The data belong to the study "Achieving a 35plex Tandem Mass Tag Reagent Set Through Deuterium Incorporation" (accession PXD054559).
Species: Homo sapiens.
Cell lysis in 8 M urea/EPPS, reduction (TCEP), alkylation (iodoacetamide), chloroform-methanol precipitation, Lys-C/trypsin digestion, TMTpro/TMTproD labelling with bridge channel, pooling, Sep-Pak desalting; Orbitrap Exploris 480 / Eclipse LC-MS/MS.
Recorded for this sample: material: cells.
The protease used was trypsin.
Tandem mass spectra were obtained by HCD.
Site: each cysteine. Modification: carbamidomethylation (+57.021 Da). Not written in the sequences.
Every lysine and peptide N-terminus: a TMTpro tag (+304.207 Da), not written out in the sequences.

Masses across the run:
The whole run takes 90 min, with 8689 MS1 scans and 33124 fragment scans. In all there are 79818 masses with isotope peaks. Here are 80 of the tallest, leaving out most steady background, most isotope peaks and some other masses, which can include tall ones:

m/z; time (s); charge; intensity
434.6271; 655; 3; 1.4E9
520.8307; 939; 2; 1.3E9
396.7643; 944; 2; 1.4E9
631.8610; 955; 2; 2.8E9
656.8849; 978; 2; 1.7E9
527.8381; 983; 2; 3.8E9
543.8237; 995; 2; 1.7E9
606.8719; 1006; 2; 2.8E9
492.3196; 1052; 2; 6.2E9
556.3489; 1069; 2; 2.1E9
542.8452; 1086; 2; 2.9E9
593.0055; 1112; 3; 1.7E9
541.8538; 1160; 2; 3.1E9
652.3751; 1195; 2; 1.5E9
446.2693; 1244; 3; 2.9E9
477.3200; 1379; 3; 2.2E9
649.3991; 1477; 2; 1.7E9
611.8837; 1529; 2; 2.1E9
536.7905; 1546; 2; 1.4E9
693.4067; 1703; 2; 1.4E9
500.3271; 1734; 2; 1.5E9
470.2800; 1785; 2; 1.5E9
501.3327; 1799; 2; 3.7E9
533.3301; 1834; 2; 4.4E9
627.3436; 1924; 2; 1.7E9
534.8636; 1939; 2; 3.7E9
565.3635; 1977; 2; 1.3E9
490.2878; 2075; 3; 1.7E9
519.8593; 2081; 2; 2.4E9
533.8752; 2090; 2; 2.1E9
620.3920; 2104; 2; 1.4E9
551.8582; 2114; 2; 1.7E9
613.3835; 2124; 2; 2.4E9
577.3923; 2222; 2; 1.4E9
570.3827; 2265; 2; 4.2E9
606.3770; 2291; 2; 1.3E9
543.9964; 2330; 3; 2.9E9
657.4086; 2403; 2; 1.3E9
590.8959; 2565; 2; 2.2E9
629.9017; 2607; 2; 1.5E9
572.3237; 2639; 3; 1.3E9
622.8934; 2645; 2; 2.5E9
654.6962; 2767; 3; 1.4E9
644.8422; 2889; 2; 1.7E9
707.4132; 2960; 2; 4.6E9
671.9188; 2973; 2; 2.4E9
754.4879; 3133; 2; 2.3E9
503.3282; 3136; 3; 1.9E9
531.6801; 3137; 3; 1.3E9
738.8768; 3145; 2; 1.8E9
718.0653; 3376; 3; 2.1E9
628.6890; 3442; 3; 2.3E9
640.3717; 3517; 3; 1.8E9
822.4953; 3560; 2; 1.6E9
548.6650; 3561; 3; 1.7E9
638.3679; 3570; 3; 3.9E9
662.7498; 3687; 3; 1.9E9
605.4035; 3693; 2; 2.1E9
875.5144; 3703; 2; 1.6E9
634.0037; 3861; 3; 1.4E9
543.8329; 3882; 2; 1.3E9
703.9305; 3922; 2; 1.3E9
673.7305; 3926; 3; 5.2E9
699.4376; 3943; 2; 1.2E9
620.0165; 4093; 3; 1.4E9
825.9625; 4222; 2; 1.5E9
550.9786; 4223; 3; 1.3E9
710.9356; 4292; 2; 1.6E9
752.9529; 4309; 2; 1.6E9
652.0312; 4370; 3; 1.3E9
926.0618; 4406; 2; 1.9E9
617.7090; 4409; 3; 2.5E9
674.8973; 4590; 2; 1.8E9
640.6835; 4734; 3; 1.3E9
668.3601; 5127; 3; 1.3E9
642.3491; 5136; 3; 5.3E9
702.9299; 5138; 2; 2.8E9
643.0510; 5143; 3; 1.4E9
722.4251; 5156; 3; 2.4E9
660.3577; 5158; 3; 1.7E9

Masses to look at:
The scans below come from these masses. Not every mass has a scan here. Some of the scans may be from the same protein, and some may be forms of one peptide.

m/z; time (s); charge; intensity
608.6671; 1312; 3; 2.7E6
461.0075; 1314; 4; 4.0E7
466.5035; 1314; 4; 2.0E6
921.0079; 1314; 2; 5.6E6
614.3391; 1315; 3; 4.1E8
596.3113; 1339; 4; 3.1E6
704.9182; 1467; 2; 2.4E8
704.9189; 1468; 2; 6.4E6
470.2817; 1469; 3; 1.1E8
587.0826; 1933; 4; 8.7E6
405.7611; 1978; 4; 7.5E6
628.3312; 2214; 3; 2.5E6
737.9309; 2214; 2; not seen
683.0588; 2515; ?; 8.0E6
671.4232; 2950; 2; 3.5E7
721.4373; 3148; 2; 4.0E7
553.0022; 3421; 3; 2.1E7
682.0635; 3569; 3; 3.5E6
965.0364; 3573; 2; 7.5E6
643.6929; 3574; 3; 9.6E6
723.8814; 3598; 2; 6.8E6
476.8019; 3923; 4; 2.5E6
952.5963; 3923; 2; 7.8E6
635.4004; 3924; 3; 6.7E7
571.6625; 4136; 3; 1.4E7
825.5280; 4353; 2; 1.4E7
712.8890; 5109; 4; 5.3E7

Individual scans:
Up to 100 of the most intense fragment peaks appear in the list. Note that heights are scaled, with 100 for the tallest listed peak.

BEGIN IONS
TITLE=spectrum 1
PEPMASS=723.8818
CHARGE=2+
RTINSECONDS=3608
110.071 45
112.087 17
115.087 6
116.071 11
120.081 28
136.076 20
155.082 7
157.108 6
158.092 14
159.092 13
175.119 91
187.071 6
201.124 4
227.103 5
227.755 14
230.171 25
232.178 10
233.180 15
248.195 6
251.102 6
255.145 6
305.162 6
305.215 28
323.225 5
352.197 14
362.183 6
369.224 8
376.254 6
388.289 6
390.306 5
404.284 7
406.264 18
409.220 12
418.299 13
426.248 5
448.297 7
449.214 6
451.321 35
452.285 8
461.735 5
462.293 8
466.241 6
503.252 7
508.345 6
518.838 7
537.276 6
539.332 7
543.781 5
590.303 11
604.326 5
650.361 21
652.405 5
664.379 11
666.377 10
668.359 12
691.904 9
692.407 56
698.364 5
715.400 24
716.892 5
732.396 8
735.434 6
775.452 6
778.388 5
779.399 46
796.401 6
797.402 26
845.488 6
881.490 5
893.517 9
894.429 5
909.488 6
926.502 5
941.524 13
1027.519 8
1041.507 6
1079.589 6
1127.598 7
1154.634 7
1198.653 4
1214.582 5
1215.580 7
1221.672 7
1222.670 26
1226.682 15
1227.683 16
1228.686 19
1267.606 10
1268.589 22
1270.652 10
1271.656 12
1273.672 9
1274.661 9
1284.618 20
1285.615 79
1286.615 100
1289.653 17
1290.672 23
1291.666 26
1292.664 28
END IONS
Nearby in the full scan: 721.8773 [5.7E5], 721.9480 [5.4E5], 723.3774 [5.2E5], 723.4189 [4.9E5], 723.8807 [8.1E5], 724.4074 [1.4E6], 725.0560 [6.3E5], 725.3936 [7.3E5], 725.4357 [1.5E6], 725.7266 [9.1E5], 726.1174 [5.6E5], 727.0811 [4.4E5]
Putative peptide: TFDEIASGFR, probability 0.99
Protein: Solute carrier family 2, facilitated glucose transporter member 1 (SLC2A1, P11166)
Assignments: 112.087 (Imm-R-NH3), 120.081 (Imm-F), 157.108 (y1-H2O), 158.092 (y1-NH3), 175.119 (y1), 305.162 (y2-NH3), 305.215 (whole tag), 362.183 (y3-NH3), 406.264 (b1), 449.214 (y4-NH3), 466.241 (y4), 537.276 (y5), 650.361 (y6), 668.359 (b3), 779.399 (y7), 797.402 (b4), 894.429 (y8), 1041.507 (y9)

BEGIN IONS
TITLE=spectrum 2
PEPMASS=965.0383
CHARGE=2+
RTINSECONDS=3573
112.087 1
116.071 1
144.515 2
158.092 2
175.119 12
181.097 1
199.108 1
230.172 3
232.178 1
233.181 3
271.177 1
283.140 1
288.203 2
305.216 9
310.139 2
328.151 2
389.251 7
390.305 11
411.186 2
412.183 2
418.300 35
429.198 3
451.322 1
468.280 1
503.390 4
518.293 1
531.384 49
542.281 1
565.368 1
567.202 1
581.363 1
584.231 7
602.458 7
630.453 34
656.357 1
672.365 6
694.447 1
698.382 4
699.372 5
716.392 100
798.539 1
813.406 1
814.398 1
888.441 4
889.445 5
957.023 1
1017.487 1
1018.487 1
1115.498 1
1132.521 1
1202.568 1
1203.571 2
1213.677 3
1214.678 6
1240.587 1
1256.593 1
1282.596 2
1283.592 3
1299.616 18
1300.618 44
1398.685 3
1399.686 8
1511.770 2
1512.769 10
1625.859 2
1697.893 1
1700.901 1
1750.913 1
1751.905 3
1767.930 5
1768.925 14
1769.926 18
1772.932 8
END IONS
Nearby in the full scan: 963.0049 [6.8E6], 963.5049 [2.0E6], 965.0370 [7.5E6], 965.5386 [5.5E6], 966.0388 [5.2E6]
Putative peptide: LLVPANEGDPTETLR, probability 0.99
Protein: Tumor necrosis factor receptor superfamily member 10B (TNFRSF10B, O14763)
Assignments: 112.087 (Imm-R-NH3), 158.092 (y1-NH3), 175.119 (y1), 181.097 (internal PT-H2O), 199.108 (internal PT), 271.177 (y2-NH3), 283.140 (internal PAN), 288.203 (y2), 305.216 (whole tag), 310.139 (internal PTE-H2O), 328.151 (internal PTE), 389.251 (y3), 390.305 (a1), 412.183 (internal PANE), 418.300 (b1), 429.198 (internal PTET), 503.390 (a2), 518.293 (y4), 531.384 (b2), 542.281 (internal PTETL), 584.231 (internal PANEGD), 602.458 (a3), 630.453 (b3), 698.382 (y6-H2O), 699.372 (y6-NH3), 716.392 (y6), 798.539 (b5), 813.406 (y7-H2O), 814.398 (y7-NH3), 888.441 (y8), 1017.487 (y9), 1202.568 (y11), 1213.677 (b9), 1282.596 (y12-NH3), 1283.592 (y12-NH3 13C), 1299.616 (y12), 1398.685 (y13), 1511.770 (y14)

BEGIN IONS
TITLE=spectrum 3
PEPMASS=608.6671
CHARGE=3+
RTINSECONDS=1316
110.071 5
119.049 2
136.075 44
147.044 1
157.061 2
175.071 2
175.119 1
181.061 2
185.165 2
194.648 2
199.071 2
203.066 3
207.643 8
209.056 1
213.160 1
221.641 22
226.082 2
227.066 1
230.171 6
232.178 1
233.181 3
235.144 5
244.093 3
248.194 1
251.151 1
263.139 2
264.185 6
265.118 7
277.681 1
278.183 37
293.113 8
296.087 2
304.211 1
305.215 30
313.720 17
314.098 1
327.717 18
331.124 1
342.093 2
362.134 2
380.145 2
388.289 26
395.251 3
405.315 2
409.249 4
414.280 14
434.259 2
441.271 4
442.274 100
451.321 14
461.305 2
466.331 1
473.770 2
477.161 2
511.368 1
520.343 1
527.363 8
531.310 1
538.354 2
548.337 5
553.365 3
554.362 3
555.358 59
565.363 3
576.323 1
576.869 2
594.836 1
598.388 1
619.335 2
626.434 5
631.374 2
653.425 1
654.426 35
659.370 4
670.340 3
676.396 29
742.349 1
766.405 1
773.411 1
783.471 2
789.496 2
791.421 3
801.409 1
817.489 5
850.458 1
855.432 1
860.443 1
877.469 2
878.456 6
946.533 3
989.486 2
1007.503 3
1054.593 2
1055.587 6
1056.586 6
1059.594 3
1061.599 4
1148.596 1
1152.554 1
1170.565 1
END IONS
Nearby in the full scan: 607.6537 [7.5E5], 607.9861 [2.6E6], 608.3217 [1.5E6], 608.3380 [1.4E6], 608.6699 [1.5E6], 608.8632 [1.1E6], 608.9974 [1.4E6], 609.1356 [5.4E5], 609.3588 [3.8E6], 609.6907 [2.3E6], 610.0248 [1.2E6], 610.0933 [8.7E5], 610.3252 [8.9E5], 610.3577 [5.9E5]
Putative peptide: HLVYESDQN[-17.0265]K, probability 0.55; or HLVYESDQ[-17.0265]NK, probability 0.15; or something unlisted, probability 0.30
Same sequence; the site is what is uncertain.
Protein: Calumenin (CALU, O43852), if the peptide is right
Assignments (best match): 110.071 (Imm-H), 136.075 (Imm-Y), 175.071 (internal SD-CO), 185.165 (internal LV-CO), 203.066 (internal SD), 213.160 (internal LV), 221.641 (b1++), 226.082 (internal QN[-17.0265]), 235.144 (internal VY-CO), 244.093 (internal DQ), 263.139 (internal VY), 265.118 (internal YE-CO), 278.183 (b2++), 293.113 (internal YE), 305.215 (whole tag), 327.717 (b3++), 331.124 (internal SDQ), 362.134 (internal YES-H2O), 380.145 (internal YES), 409.249 (b4++), 414.280 (a1), 442.274 (b1), 451.321 (y1), 473.770 (b5++), 527.363 (a2), 531.310 (y2-NH3), 548.337 (y2), 555.358 (b2), 626.434 (a3), 654.426 (b3), 659.370 (y3-NH3), 676.396 (y3), 773.411 (y4-H2O), 789.496 (a4), 791.421 (y4), 817.489 (b4), 860.443 (y5-H2O), 878.456 (y5), 946.533 (b5), 989.486 (y6-H2O), 1007.503 (y6), 1148.596 (b7), 1152.554 (y7-H2O), 1170.565 (y7)

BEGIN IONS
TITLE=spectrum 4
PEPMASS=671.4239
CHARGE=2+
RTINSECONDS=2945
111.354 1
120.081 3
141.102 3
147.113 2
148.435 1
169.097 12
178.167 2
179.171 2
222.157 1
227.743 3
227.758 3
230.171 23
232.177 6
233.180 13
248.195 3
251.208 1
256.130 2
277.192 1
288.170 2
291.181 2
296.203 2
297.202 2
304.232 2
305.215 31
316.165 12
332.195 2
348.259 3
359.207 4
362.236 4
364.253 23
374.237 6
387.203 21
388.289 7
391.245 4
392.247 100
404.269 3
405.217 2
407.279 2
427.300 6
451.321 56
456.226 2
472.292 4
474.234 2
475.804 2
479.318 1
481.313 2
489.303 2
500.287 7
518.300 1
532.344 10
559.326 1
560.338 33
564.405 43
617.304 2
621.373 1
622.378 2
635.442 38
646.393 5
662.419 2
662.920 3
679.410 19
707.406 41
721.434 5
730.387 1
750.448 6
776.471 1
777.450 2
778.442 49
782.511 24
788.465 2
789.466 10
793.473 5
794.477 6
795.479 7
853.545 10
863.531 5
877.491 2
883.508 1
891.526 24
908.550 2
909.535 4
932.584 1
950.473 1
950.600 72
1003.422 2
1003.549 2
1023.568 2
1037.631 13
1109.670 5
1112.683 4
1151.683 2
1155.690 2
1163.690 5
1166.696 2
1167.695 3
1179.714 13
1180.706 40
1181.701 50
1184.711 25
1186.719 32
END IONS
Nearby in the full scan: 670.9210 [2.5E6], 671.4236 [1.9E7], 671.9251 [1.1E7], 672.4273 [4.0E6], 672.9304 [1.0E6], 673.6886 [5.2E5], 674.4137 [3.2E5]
Putative peptide: SPAFALK, probability 0.99
Protein: Targeting protein for Xklp2 (TPX2, Q9ULW0)
Assignments: 120.081 (Imm-F), 141.102 (internal PA-CO), 169.097 (internal PA), 305.215 (whole tag), 316.165 (internal PAF), 332.195 (internal FAL), 364.253 (a1), 387.203 (internal PAFA), 392.247 (b1), 451.321 (y1), 475.804 (y6++), 489.303 (b2), 500.287 (internal PAFAL), 532.344 (a3), 560.338 (b3), 564.405 (y2), 635.442 (y3), 662.419 (precursor-H2O++), 662.920 (precursor-H2O++ 13C), 679.410 (a4), 707.406 (b4), 750.448 (a5), 778.442 (b5), 782.511 (y4), 853.545 (y5), 863.531 (a6), 891.526 (b6), 950.600 (y6)

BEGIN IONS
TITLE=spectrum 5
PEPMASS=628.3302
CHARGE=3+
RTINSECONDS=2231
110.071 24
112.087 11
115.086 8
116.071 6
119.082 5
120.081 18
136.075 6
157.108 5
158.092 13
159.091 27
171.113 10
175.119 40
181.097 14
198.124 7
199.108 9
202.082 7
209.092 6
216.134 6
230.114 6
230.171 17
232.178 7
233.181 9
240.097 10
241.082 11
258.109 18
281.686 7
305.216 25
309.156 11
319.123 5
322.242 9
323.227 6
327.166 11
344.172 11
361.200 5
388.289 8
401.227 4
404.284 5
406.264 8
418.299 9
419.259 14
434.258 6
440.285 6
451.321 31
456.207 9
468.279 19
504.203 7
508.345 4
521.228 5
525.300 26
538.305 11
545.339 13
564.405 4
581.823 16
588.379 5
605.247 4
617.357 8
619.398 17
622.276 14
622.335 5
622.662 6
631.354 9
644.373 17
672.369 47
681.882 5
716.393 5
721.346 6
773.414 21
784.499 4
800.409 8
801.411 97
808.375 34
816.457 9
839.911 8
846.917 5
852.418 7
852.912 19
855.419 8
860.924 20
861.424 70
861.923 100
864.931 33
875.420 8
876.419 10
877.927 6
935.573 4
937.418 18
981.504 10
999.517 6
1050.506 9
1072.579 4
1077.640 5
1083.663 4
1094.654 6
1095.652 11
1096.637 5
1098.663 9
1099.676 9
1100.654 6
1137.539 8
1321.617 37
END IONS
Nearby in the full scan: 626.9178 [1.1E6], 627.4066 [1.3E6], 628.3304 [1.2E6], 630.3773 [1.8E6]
Putative peptide: TRPSSLESVTCWR, probability 0.99
Protein: Leucine-rich repeat-containing protein 41 (LRRC41, Q15345)
Assignments: 112.087 (Imm-R-NH3), 157.108 (y1-H2O), 158.092 (y1-NH3), 159.091 (Imm-W), 175.119 (y1), 281.686 (b2++), 305.216 (whole tag), 344.172 (y2-NH3), 361.200 (y2), 406.264 (b1), 504.203 (y3-NH3), 521.228 (y3), 538.305 (b7++), 545.339 (b2-NH3), 581.823 (b8++), 605.247 (y4-NH3), 622.276 (y4), 622.335 (precursor-H2O+++), 622.662 (precursor-NH3+++), 631.354 (b9++), 681.882 (b10++), 721.346 (y5), 808.375 (y6), 816.457 (b5-NH3), 937.418 (y7), 1050.506 (y8), 1137.539 (y9), 1321.617 (y11)

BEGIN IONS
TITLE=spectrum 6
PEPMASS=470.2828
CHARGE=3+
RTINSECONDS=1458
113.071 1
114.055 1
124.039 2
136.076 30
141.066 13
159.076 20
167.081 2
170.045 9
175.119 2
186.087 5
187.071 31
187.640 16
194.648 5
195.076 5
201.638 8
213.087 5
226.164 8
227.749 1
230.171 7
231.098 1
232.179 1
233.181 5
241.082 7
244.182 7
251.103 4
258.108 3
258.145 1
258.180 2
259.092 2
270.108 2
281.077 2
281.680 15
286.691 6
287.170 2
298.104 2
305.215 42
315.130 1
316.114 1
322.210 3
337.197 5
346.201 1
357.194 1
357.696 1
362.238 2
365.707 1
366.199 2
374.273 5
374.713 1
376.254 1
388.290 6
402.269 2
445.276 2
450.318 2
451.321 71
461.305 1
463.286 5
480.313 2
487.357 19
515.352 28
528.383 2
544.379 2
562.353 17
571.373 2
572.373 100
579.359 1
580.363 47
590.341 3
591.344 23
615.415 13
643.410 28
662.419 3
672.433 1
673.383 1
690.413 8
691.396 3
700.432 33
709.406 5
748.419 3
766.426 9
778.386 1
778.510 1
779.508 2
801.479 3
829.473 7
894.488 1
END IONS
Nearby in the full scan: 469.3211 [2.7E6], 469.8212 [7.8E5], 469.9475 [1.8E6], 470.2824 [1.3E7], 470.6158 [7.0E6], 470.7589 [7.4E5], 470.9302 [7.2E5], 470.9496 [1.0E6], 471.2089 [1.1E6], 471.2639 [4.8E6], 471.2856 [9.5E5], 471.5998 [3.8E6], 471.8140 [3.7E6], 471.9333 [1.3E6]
Putative peptide: PIGAGEEK, probability 0.99
Protein: Threonine--tRNA ligase 1, cytoplasmic (TARS1, P26639)
Assignments: 159.076 (internal GE-CO), 186.087 (internal GAG), 187.071 (internal GE), 226.164 (y1++), 231.098 (internal EE-CO), 241.082 (internal EE-H2O), 258.108 (internal AGE), 259.092 (internal EE), 281.680 (y2-H2O++), 298.104 (internal GEE-H2O), 305.215 (whole tag), 315.130 (internal GAGE), 316.114 (internal GEE), 346.201 (y3-H2O++), 374.273 (a1), 374.713 (y4-H2O++), 402.269 (b1), 451.321 (y1), 487.357 (a2), 515.352 (b2), 544.379 (a3), 562.353 (y2-H2O), 572.373 (b3), 580.363 (y2), 615.415 (a4), 643.410 (b4), 672.433 (a5), 691.396 (y3-H2O), 700.432 (b5), 709.406 (y3), 748.419 (y4-H2O), 766.426 (y4), 801.479 (a6), 829.473 (b6), 894.488 (y6)

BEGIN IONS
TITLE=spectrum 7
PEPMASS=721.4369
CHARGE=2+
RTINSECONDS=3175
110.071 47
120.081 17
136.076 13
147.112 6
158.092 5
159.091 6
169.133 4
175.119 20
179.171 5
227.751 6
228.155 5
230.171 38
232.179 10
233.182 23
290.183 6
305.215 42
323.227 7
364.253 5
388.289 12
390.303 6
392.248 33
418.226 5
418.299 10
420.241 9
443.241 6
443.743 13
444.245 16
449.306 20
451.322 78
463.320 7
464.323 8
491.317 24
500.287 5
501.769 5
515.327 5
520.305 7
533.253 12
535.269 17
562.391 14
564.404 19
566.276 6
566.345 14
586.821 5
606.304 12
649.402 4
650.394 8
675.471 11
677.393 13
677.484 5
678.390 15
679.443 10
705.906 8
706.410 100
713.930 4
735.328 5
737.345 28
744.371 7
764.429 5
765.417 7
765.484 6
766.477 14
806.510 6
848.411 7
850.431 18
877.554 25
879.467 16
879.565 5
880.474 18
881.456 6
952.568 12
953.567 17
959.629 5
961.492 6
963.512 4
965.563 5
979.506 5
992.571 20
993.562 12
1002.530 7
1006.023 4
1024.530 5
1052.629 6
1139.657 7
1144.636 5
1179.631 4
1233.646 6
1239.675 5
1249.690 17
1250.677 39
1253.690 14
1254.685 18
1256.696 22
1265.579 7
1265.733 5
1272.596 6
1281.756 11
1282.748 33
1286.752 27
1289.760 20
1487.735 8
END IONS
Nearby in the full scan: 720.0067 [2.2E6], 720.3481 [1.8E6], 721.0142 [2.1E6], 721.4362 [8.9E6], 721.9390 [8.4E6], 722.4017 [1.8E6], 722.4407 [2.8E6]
Putative peptide: SVWSNLK, probability 0.90
Protein: Small ribosomal subunit protein uS5m (MRPS5, P82675)
Assignments: 159.091 (Imm-W), 305.215 (whole tag), 364.253 (a1), 392.248 (b1), 451.322 (y1), 463.320 (a2), 491.317 (b2), 564.404 (y2), 649.402 (a3), 677.393 (b3), 764.429 (b4), 765.484 (y4)

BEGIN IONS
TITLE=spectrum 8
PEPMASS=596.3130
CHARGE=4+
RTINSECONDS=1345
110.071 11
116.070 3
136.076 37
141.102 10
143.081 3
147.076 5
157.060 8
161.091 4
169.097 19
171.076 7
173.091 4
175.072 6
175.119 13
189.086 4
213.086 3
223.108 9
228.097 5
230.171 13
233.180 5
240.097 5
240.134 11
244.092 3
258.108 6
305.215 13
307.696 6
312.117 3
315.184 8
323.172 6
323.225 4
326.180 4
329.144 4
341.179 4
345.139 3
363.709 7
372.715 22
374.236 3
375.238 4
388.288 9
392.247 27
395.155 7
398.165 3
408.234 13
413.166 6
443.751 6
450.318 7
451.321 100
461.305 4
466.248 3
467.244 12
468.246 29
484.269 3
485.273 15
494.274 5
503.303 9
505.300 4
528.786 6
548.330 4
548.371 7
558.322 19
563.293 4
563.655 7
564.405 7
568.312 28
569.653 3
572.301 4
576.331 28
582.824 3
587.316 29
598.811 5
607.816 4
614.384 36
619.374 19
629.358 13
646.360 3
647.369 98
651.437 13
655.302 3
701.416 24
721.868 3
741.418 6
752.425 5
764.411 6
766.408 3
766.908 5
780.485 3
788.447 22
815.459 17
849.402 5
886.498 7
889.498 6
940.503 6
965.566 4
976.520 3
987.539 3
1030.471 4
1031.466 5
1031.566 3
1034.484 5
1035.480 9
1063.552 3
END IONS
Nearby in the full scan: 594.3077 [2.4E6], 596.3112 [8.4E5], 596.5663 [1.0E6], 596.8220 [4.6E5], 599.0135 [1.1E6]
Putative peptide: SPSAPAATSSASSSTSSYK, probability 0.99
Protein: Leucine-rich repeat-containing protein 41 (LRRC41, Q15345)
Assignments: 136.076 (Imm-Y), 141.102 (internal AP-CO), 143.081 (internal AA), 147.076 (internal SS-CO), 157.060 (internal SS-H2O), 161.091 (internal TS-CO), 169.097 (internal AP), 171.076 (internal TS-H2O), 173.091 (internal AT), 175.072 (internal SS), 189.086 (internal TS), 240.134 (internal APA), 305.215 (whole tag), 307.696 (y2++), 341.179 (internal PAAT), 392.247 (b1), 451.321 (y1), 461.305 (a2), 558.322 (b3-H2O), 576.331 (b3), 614.384 (y2), 619.374 (a4), 629.358 (b4-H2O), 647.369 (b4), 701.416 (y3), 788.447 (y4), 815.459 (b6), 886.498 (b7), 889.498 (y5), 976.520 (y6), 987.539 (b8), 1063.552 (y7)

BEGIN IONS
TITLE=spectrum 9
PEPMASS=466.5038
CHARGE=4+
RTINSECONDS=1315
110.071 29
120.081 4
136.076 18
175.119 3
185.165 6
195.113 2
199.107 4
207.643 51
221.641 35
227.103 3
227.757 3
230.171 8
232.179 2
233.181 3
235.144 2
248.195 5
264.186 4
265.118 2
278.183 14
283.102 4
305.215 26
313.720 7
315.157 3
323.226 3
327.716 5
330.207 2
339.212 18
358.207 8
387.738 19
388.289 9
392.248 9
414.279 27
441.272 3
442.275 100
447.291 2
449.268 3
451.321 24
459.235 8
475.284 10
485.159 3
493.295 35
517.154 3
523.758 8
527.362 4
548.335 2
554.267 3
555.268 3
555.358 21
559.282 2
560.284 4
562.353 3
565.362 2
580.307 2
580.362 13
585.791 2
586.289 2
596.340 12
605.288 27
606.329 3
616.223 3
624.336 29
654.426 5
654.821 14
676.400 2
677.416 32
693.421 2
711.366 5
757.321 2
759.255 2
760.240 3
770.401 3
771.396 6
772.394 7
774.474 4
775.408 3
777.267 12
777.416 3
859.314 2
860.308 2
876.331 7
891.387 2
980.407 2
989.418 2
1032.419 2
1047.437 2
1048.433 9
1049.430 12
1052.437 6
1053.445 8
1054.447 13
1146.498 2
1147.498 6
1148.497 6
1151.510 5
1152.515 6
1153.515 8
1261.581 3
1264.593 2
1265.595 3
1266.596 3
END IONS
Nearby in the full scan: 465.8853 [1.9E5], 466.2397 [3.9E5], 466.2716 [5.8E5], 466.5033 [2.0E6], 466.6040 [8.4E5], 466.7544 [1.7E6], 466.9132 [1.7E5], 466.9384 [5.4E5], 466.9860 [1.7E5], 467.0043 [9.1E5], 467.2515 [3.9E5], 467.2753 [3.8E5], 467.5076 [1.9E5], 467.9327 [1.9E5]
Putative peptide: HLVYESDQNK, carrying a sodium ion in place of a proton (+21.982 Da) at an undetermined site, probability 0.90
Protein: Calumenin (CALU, O43852)
Assignments: 110.071 (Imm-H), 136.076 (Imm-Y), 221.641 (b1++), 278.183 (b2++), 305.215 (whole tag), 327.716 (b3++), 414.279 (a1), 442.275 (b1), 451.321 (y1), 459.235 (y5++), 517.154 (internal YESD[+21.9819]), 523.758 (y6++), 527.362 (a2), 548.335 (y2-NH3), 555.358 (b2), 565.362 (y2), 585.791 (b7++), 586.289 (b7++ 13C), 605.288 (y7++), 654.426 (b3), 654.821 (y8++), 676.400 (y3-NH3), 693.421 (y3), 711.366 (y9++)

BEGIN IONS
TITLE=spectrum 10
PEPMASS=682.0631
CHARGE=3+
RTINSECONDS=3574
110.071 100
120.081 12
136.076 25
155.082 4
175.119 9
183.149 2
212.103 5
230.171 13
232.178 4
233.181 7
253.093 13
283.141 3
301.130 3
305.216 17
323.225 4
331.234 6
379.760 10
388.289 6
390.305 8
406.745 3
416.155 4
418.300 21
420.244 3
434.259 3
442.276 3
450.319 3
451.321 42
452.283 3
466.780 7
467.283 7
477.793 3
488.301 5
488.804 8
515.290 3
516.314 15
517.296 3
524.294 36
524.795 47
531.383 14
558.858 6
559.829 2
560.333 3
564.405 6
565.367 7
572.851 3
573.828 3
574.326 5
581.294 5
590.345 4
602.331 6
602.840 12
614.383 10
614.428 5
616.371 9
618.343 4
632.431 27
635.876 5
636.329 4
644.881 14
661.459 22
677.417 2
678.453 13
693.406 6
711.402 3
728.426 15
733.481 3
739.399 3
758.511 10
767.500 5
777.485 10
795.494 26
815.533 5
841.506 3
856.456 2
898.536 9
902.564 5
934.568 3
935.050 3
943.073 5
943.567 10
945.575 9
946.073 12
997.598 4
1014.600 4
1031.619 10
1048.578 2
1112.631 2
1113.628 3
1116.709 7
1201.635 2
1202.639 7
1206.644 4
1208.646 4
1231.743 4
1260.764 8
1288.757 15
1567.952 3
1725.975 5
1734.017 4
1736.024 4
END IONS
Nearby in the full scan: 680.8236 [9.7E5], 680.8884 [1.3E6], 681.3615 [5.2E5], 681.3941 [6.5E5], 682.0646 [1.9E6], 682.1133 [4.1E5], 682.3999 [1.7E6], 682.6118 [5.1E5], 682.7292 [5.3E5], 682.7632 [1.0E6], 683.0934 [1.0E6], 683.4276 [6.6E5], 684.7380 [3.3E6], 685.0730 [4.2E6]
Putative peptide: ILTYHDVGLNYK, probability 0.99
Protein: Protein NDRG2 (NDRG2, Q9UN36)
Assignments: 110.071 (Imm-H), 136.076 (Imm-Y), 253.093 (internal HD), 301.130 (internal YH), 305.216 (whole tag), 390.305 (a1), 416.155 (internal YHD), 418.300 (b1), 451.321 (y1), 466.780 (b5++), 467.283 (b5++ 13C), 515.290 (b6-H2O++), 524.294 (b6++), 524.795 (b6++ 13C), 531.383 (b2), 573.828 (b7++), 614.383 (y2), 632.431 (b3), 711.402 (y3-NH3), 728.426 (y3), 767.500 (a4), 777.485 (b4-H2O), 795.494 (b4), 841.506 (y4), 898.536 (y5), 997.598 (y6), 1112.631 (y7), 1113.628 (y7 13C)

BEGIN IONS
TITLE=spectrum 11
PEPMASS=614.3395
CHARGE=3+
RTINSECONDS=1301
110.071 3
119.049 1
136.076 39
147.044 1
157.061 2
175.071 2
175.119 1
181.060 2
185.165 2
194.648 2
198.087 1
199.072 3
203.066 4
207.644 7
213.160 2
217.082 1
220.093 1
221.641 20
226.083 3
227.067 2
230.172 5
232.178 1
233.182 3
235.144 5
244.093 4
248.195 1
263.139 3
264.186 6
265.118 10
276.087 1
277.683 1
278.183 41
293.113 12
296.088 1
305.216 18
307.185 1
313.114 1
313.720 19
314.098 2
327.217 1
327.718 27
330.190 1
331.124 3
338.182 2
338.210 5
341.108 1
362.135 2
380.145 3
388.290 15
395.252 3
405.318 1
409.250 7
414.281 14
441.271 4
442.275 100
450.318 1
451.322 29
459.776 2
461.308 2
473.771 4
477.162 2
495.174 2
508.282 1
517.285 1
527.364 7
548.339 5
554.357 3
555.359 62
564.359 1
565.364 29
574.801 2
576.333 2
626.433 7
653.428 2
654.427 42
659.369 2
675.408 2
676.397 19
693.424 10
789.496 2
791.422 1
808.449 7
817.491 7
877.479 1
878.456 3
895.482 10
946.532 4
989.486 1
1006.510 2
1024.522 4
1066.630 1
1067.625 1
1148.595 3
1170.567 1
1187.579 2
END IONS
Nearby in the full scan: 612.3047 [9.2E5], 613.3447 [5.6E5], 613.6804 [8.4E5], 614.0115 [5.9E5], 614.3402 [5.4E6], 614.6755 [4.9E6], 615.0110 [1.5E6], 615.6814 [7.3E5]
Relative to scan 9, the neutral mass is about 21.99 Da lighter. Shared peaks include scan 9's b1++, b2, b2++, b3, b3++, y1, y2 and y3. Moved by the same mass, divided by the ion's charge: scan 9's b7++ to 574.801.
Putative peptide: HLVYESDQNK, probability 0.99
Protein: Calumenin (CALU, O43852)
Assignments: 110.071 (Imm-H), 136.076 (Imm-Y), 175.071 (internal SD-CO), 185.165 (internal LV-CO), 199.072 (internal ES-H2O), 203.066 (internal SD), 213.160 (internal LV), 217.082 (internal ES), 221.641 (b1++), 235.144 (internal VY-CO), 244.093 (internal DQ), 263.139 (internal VY), 265.118 (internal YE-CO), 278.183 (b2++), 293.113 (internal YE), 305.216 (whole tag), 313.114 (internal SDQ-H2O), 327.718 (b3++), 331.124 (internal SDQ), 362.135 (internal YES-H2O), 380.145 (internal YES), 409.250 (b4++), 414.281 (a1), 442.275 (b1), 451.322 (y1), 473.771 (b5++), 495.174 (internal YESD), 508.282 (b6-H2O++), 517.285 (b6++), 527.364 (a2), 548.339 (y2-NH3), 555.359 (b2), 565.364 (y2), 574.801 (b7++), 626.433 (a3), 654.427 (b3), 676.397 (y3-NH3), 693.424 (y3), 789.496 (a4), 791.422 (y4-NH3), 808.449 (y4), 817.491 (b4), 877.479 (y5-H2O), 878.456 (y5-NH3), 895.482 (y5), 946.532 (b5), 1006.510 (y6-H2O), 1024.522 (y6), 1148.595 (b7), 1170.567 (y7-NH3), 1187.579 (y7)

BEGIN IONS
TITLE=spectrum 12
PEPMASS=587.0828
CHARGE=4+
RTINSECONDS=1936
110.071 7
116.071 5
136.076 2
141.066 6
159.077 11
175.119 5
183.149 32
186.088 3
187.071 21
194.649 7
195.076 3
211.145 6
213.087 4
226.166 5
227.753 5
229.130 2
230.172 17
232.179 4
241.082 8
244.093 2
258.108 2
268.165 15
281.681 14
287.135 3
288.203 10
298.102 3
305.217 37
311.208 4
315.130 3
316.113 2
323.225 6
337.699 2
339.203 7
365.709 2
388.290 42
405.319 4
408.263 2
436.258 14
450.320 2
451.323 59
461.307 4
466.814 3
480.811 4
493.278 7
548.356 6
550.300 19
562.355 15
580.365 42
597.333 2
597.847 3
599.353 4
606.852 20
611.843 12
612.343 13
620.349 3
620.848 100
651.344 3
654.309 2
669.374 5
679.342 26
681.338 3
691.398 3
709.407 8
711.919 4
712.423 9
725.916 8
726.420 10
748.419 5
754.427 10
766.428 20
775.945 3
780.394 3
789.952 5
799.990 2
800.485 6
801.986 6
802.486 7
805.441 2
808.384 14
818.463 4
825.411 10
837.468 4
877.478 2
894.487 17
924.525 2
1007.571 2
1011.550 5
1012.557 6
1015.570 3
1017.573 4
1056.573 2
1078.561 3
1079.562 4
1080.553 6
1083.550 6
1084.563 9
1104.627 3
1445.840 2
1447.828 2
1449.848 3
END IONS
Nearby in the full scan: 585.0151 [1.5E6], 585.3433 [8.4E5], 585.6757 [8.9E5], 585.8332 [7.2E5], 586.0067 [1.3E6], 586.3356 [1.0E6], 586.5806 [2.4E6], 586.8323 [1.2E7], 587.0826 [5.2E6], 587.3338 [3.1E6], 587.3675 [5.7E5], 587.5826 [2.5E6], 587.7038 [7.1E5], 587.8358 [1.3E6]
Putative peptide: MGGEEKPIGAGEEK as its M+1 isotope, probability 0.99
Protein: Threonine--tRNA ligase 1, cytoplasmic (TARS1, P26639)
Assignments: 159.077 (internal GE-CO), 183.149 (internal PI-CO), 186.088 (internal GAG), 187.071 (internal GE), 211.145 (internal PI), 226.166 (y1++), 244.093 (internal GGE), 258.108 (internal AGE), 268.165 (internal PIG), 281.681 (y2-H2O++), 298.102 (internal GEE-H2O), 305.217 (whole tag), 315.130 (internal GAGE), 316.113 (internal GEE), 339.203 (internal PIGA), 408.263 (a1), 436.258 (b1), 451.323 (y1), 493.278 (b2), 550.300 (b3), 562.355 (y2-H2O), 580.365 (y2), 611.843 (b6-H2O++), 612.343 (b6-H2O++ 13C), 620.848 (b6++), 651.344 (a4), 669.374 (b7++), 679.342 (b4), 691.398 (y3-H2O), 709.407 (y3), 725.916 (b8++), 726.420 (b8++ 13C), 748.419 (y4-H2O), 754.427 (b9++), 766.428 (y4), 780.394 (a5), 789.952 (b10++), 808.384 (b5), 818.463 (b11++), 837.468 (y5), 894.487 (y6), 1007.571 (y7), 1104.627 (y8)

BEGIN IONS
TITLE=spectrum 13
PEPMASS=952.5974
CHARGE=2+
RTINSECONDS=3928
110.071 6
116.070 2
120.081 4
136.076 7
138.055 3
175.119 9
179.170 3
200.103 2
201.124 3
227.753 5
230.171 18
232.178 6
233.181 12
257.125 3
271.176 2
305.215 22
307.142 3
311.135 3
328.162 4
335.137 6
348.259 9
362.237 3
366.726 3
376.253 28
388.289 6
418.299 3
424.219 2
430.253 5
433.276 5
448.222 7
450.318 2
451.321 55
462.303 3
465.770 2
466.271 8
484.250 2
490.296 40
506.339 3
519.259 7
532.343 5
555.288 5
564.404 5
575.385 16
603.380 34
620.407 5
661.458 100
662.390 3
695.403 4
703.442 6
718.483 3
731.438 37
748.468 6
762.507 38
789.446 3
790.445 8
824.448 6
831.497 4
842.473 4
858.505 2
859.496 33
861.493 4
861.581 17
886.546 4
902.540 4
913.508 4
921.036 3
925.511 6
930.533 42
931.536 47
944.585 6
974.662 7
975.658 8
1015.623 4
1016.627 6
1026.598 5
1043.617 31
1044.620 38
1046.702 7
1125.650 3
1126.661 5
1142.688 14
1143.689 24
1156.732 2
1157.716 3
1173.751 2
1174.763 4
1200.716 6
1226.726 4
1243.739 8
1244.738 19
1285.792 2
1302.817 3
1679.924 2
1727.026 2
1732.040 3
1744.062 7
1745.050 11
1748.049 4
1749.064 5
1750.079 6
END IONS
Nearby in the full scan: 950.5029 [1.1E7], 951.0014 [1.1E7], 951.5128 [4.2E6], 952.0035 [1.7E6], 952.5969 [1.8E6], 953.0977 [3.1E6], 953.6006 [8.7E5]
Putative peptide: ANLQQAIVTPLK, probability 0.99
Protein: Targeting protein for Xklp2 (TPX2, Q9ULW0)
Assignments: 200.103 (internal QA), 201.124 (internal VT), 257.125 (internal QQ), 305.215 (whole tag), 328.162 (internal QQA), 348.259 (a1), 376.253 (b1), 451.321 (y1), 462.303 (a2), 484.250 (internal NLQQ), 490.296 (b2), 564.404 (y2), 575.385 (a3), 603.380 (b3), 661.458 (y3), 703.442 (a4), 731.438 (b4), 762.507 (y4), 831.497 (a5), 842.473 (b5-NH3), 859.496 (b5), 861.581 (y5), 902.540 (a6), 913.508 (b6-NH3), 930.533 (b6), 931.536 (b6 13C), 974.662 (y6), 975.658 (y6 13C), 1015.623 (a7), 1026.598 (b7-NH3), 1043.617 (b7), 1044.620 (b7 13C), 1142.688 (b8), 1156.732 (y8-NH3), 1173.751 (y8), 1243.739 (b9)

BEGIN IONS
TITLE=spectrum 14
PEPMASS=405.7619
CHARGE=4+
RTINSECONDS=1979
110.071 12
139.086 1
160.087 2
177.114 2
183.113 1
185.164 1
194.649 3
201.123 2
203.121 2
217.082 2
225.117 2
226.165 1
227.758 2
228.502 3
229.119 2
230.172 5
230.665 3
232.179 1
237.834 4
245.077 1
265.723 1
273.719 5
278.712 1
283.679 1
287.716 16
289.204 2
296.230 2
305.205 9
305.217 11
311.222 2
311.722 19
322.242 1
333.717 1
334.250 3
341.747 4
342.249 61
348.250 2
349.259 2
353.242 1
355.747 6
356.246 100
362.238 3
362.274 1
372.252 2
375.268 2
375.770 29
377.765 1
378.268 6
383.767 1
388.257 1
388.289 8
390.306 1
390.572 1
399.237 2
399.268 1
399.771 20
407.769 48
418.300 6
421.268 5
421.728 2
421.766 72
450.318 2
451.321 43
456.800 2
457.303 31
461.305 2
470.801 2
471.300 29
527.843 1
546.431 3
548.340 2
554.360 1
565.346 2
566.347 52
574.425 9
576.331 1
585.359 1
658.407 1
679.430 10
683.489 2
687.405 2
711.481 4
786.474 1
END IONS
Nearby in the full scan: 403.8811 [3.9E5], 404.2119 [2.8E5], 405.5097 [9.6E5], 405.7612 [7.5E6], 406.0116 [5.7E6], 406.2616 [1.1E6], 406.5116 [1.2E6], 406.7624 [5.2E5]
Putative peptide: GPVRRALDK, probability 0.35; or something unlisted, probability 0.65
Protein: Small integral membrane protein 40 (SMIM40, Q5STR5), if the peptide is right
Assignments: 226.165 (y1++), 283.679 (y2++), 305.217 (whole tag), 362.238 (b1), 390.572 (b8+++), 451.321 (y1), 471.300 (b6++), 527.843 (b7++), 548.340 (y2-H2O), 566.347 (y2), 585.359 (b8++), 679.430 (y3)

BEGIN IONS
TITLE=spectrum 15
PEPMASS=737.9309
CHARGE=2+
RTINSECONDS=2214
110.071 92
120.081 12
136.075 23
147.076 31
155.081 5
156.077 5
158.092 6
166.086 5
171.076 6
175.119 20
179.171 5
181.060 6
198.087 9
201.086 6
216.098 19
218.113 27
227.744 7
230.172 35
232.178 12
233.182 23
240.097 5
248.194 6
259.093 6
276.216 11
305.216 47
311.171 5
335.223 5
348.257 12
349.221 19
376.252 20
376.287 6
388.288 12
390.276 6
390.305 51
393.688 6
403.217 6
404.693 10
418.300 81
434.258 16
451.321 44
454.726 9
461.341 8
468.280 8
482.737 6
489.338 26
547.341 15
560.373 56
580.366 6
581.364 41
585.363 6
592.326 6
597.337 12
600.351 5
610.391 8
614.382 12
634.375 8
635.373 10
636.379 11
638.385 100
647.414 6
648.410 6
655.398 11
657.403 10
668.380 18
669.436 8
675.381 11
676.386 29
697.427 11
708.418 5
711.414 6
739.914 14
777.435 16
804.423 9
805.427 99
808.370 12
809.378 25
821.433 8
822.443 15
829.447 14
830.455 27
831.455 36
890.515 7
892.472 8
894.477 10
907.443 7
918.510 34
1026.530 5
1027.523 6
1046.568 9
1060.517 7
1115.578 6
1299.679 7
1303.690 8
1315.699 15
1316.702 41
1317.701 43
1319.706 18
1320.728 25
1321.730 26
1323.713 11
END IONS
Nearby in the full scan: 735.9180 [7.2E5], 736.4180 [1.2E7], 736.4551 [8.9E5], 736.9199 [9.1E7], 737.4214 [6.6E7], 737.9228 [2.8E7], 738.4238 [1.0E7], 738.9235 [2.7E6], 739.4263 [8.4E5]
Putative peptide: none found

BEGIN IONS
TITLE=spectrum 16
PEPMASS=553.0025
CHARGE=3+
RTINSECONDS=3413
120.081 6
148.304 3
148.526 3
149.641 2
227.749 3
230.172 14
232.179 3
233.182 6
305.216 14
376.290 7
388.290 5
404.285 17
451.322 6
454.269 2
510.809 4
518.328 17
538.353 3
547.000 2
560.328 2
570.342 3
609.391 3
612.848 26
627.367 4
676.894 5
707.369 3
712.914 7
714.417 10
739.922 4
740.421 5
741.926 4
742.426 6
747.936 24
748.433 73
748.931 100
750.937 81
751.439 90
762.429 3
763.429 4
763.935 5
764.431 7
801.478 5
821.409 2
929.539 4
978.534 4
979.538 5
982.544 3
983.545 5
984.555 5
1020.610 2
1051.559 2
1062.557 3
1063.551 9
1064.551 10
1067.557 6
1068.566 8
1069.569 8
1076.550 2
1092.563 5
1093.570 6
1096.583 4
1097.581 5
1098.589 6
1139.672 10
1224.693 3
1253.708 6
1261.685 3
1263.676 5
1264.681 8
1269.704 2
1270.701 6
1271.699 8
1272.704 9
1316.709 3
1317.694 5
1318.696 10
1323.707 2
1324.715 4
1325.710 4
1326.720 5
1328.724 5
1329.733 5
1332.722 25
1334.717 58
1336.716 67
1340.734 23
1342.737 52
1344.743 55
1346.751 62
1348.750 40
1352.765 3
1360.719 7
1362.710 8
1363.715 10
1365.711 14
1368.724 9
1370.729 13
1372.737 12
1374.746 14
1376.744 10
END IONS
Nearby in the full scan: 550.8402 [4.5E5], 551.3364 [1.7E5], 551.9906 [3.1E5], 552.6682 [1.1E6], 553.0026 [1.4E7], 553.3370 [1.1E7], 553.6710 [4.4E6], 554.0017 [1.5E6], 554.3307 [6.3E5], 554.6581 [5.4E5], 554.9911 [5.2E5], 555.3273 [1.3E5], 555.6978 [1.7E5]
Putative peptide: unknown

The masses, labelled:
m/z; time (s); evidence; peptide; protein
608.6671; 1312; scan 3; HLVYESDQN[-17.0265]K (uncertain); CALU, if the peptide is right
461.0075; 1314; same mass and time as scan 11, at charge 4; HLVYESDQNK; CALU
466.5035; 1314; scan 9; HLVYESDQNK with a sodium ion in place of a proton (+21.982 Da) (unlocalised); CALU
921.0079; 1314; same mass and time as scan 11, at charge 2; HLVYESDQNK; CALU
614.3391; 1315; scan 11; HLVYESDQNK; CALU
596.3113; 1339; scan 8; SPSAPAATSSASSSTSSYK; LRRC41
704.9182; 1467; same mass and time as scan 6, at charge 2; PIGAGEEK; TARS1
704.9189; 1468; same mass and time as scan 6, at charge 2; PIGAGEEK; TARS1
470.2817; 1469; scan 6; PIGAGEEK; TARS1
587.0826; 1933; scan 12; MGGEEKPIGAGEEK as its M+1 isotope; TARS1
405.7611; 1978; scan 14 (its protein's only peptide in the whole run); GPVRRALDK (only a guess); SMIM40, if the peptide is right (rests on one peptide)
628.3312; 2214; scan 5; TRPSSLESVTCWR; LRRC41
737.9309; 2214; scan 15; no label; -
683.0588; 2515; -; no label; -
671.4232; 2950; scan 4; SPAFALK; TPX2
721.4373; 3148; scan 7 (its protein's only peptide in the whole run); SVWSNLK; MRPS5 (rests on one peptide)
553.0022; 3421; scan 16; no label; -
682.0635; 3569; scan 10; ILTYHDVGLNYK; NDRG2
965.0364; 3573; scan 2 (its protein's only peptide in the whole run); LLVPANEGDPTETLR; TNFRSF10B (rests on one peptide)
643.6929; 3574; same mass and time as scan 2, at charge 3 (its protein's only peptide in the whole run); LLVPANEGDPTETLR; TNFRSF10B (rests on one peptide)
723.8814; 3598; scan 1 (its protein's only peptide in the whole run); TFDEIASGFR; SLC2A1 (rests on one peptide)
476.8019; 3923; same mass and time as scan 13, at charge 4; ANLQQAIVTPLK; TPX2
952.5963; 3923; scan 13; ANLQQAIVTPLK; TPX2
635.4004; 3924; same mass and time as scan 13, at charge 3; ANLQQAIVTPLK; TPX2
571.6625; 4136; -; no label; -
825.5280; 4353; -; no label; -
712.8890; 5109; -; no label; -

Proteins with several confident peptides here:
- Scans 4 and 13: 2 peptides of Targeting protein for Xklp2 (TPX2, Q9ULW0). These scans cover residues 64-75 and 486-492 of its 747 residues.
- Scans 5 and 8: 2 peptides of Leucine-rich repeat-containing protein 41 (LRRC41, Q15345). These scans cover residues 113-125 and 357-375 of its 812 residues.
- Scans 6 and 12: 2 peptides of Threonine--tRNA ligase 1, cytoplasmic (TARS1, P26639). These scans cover residues 13-26 of its 723 residues.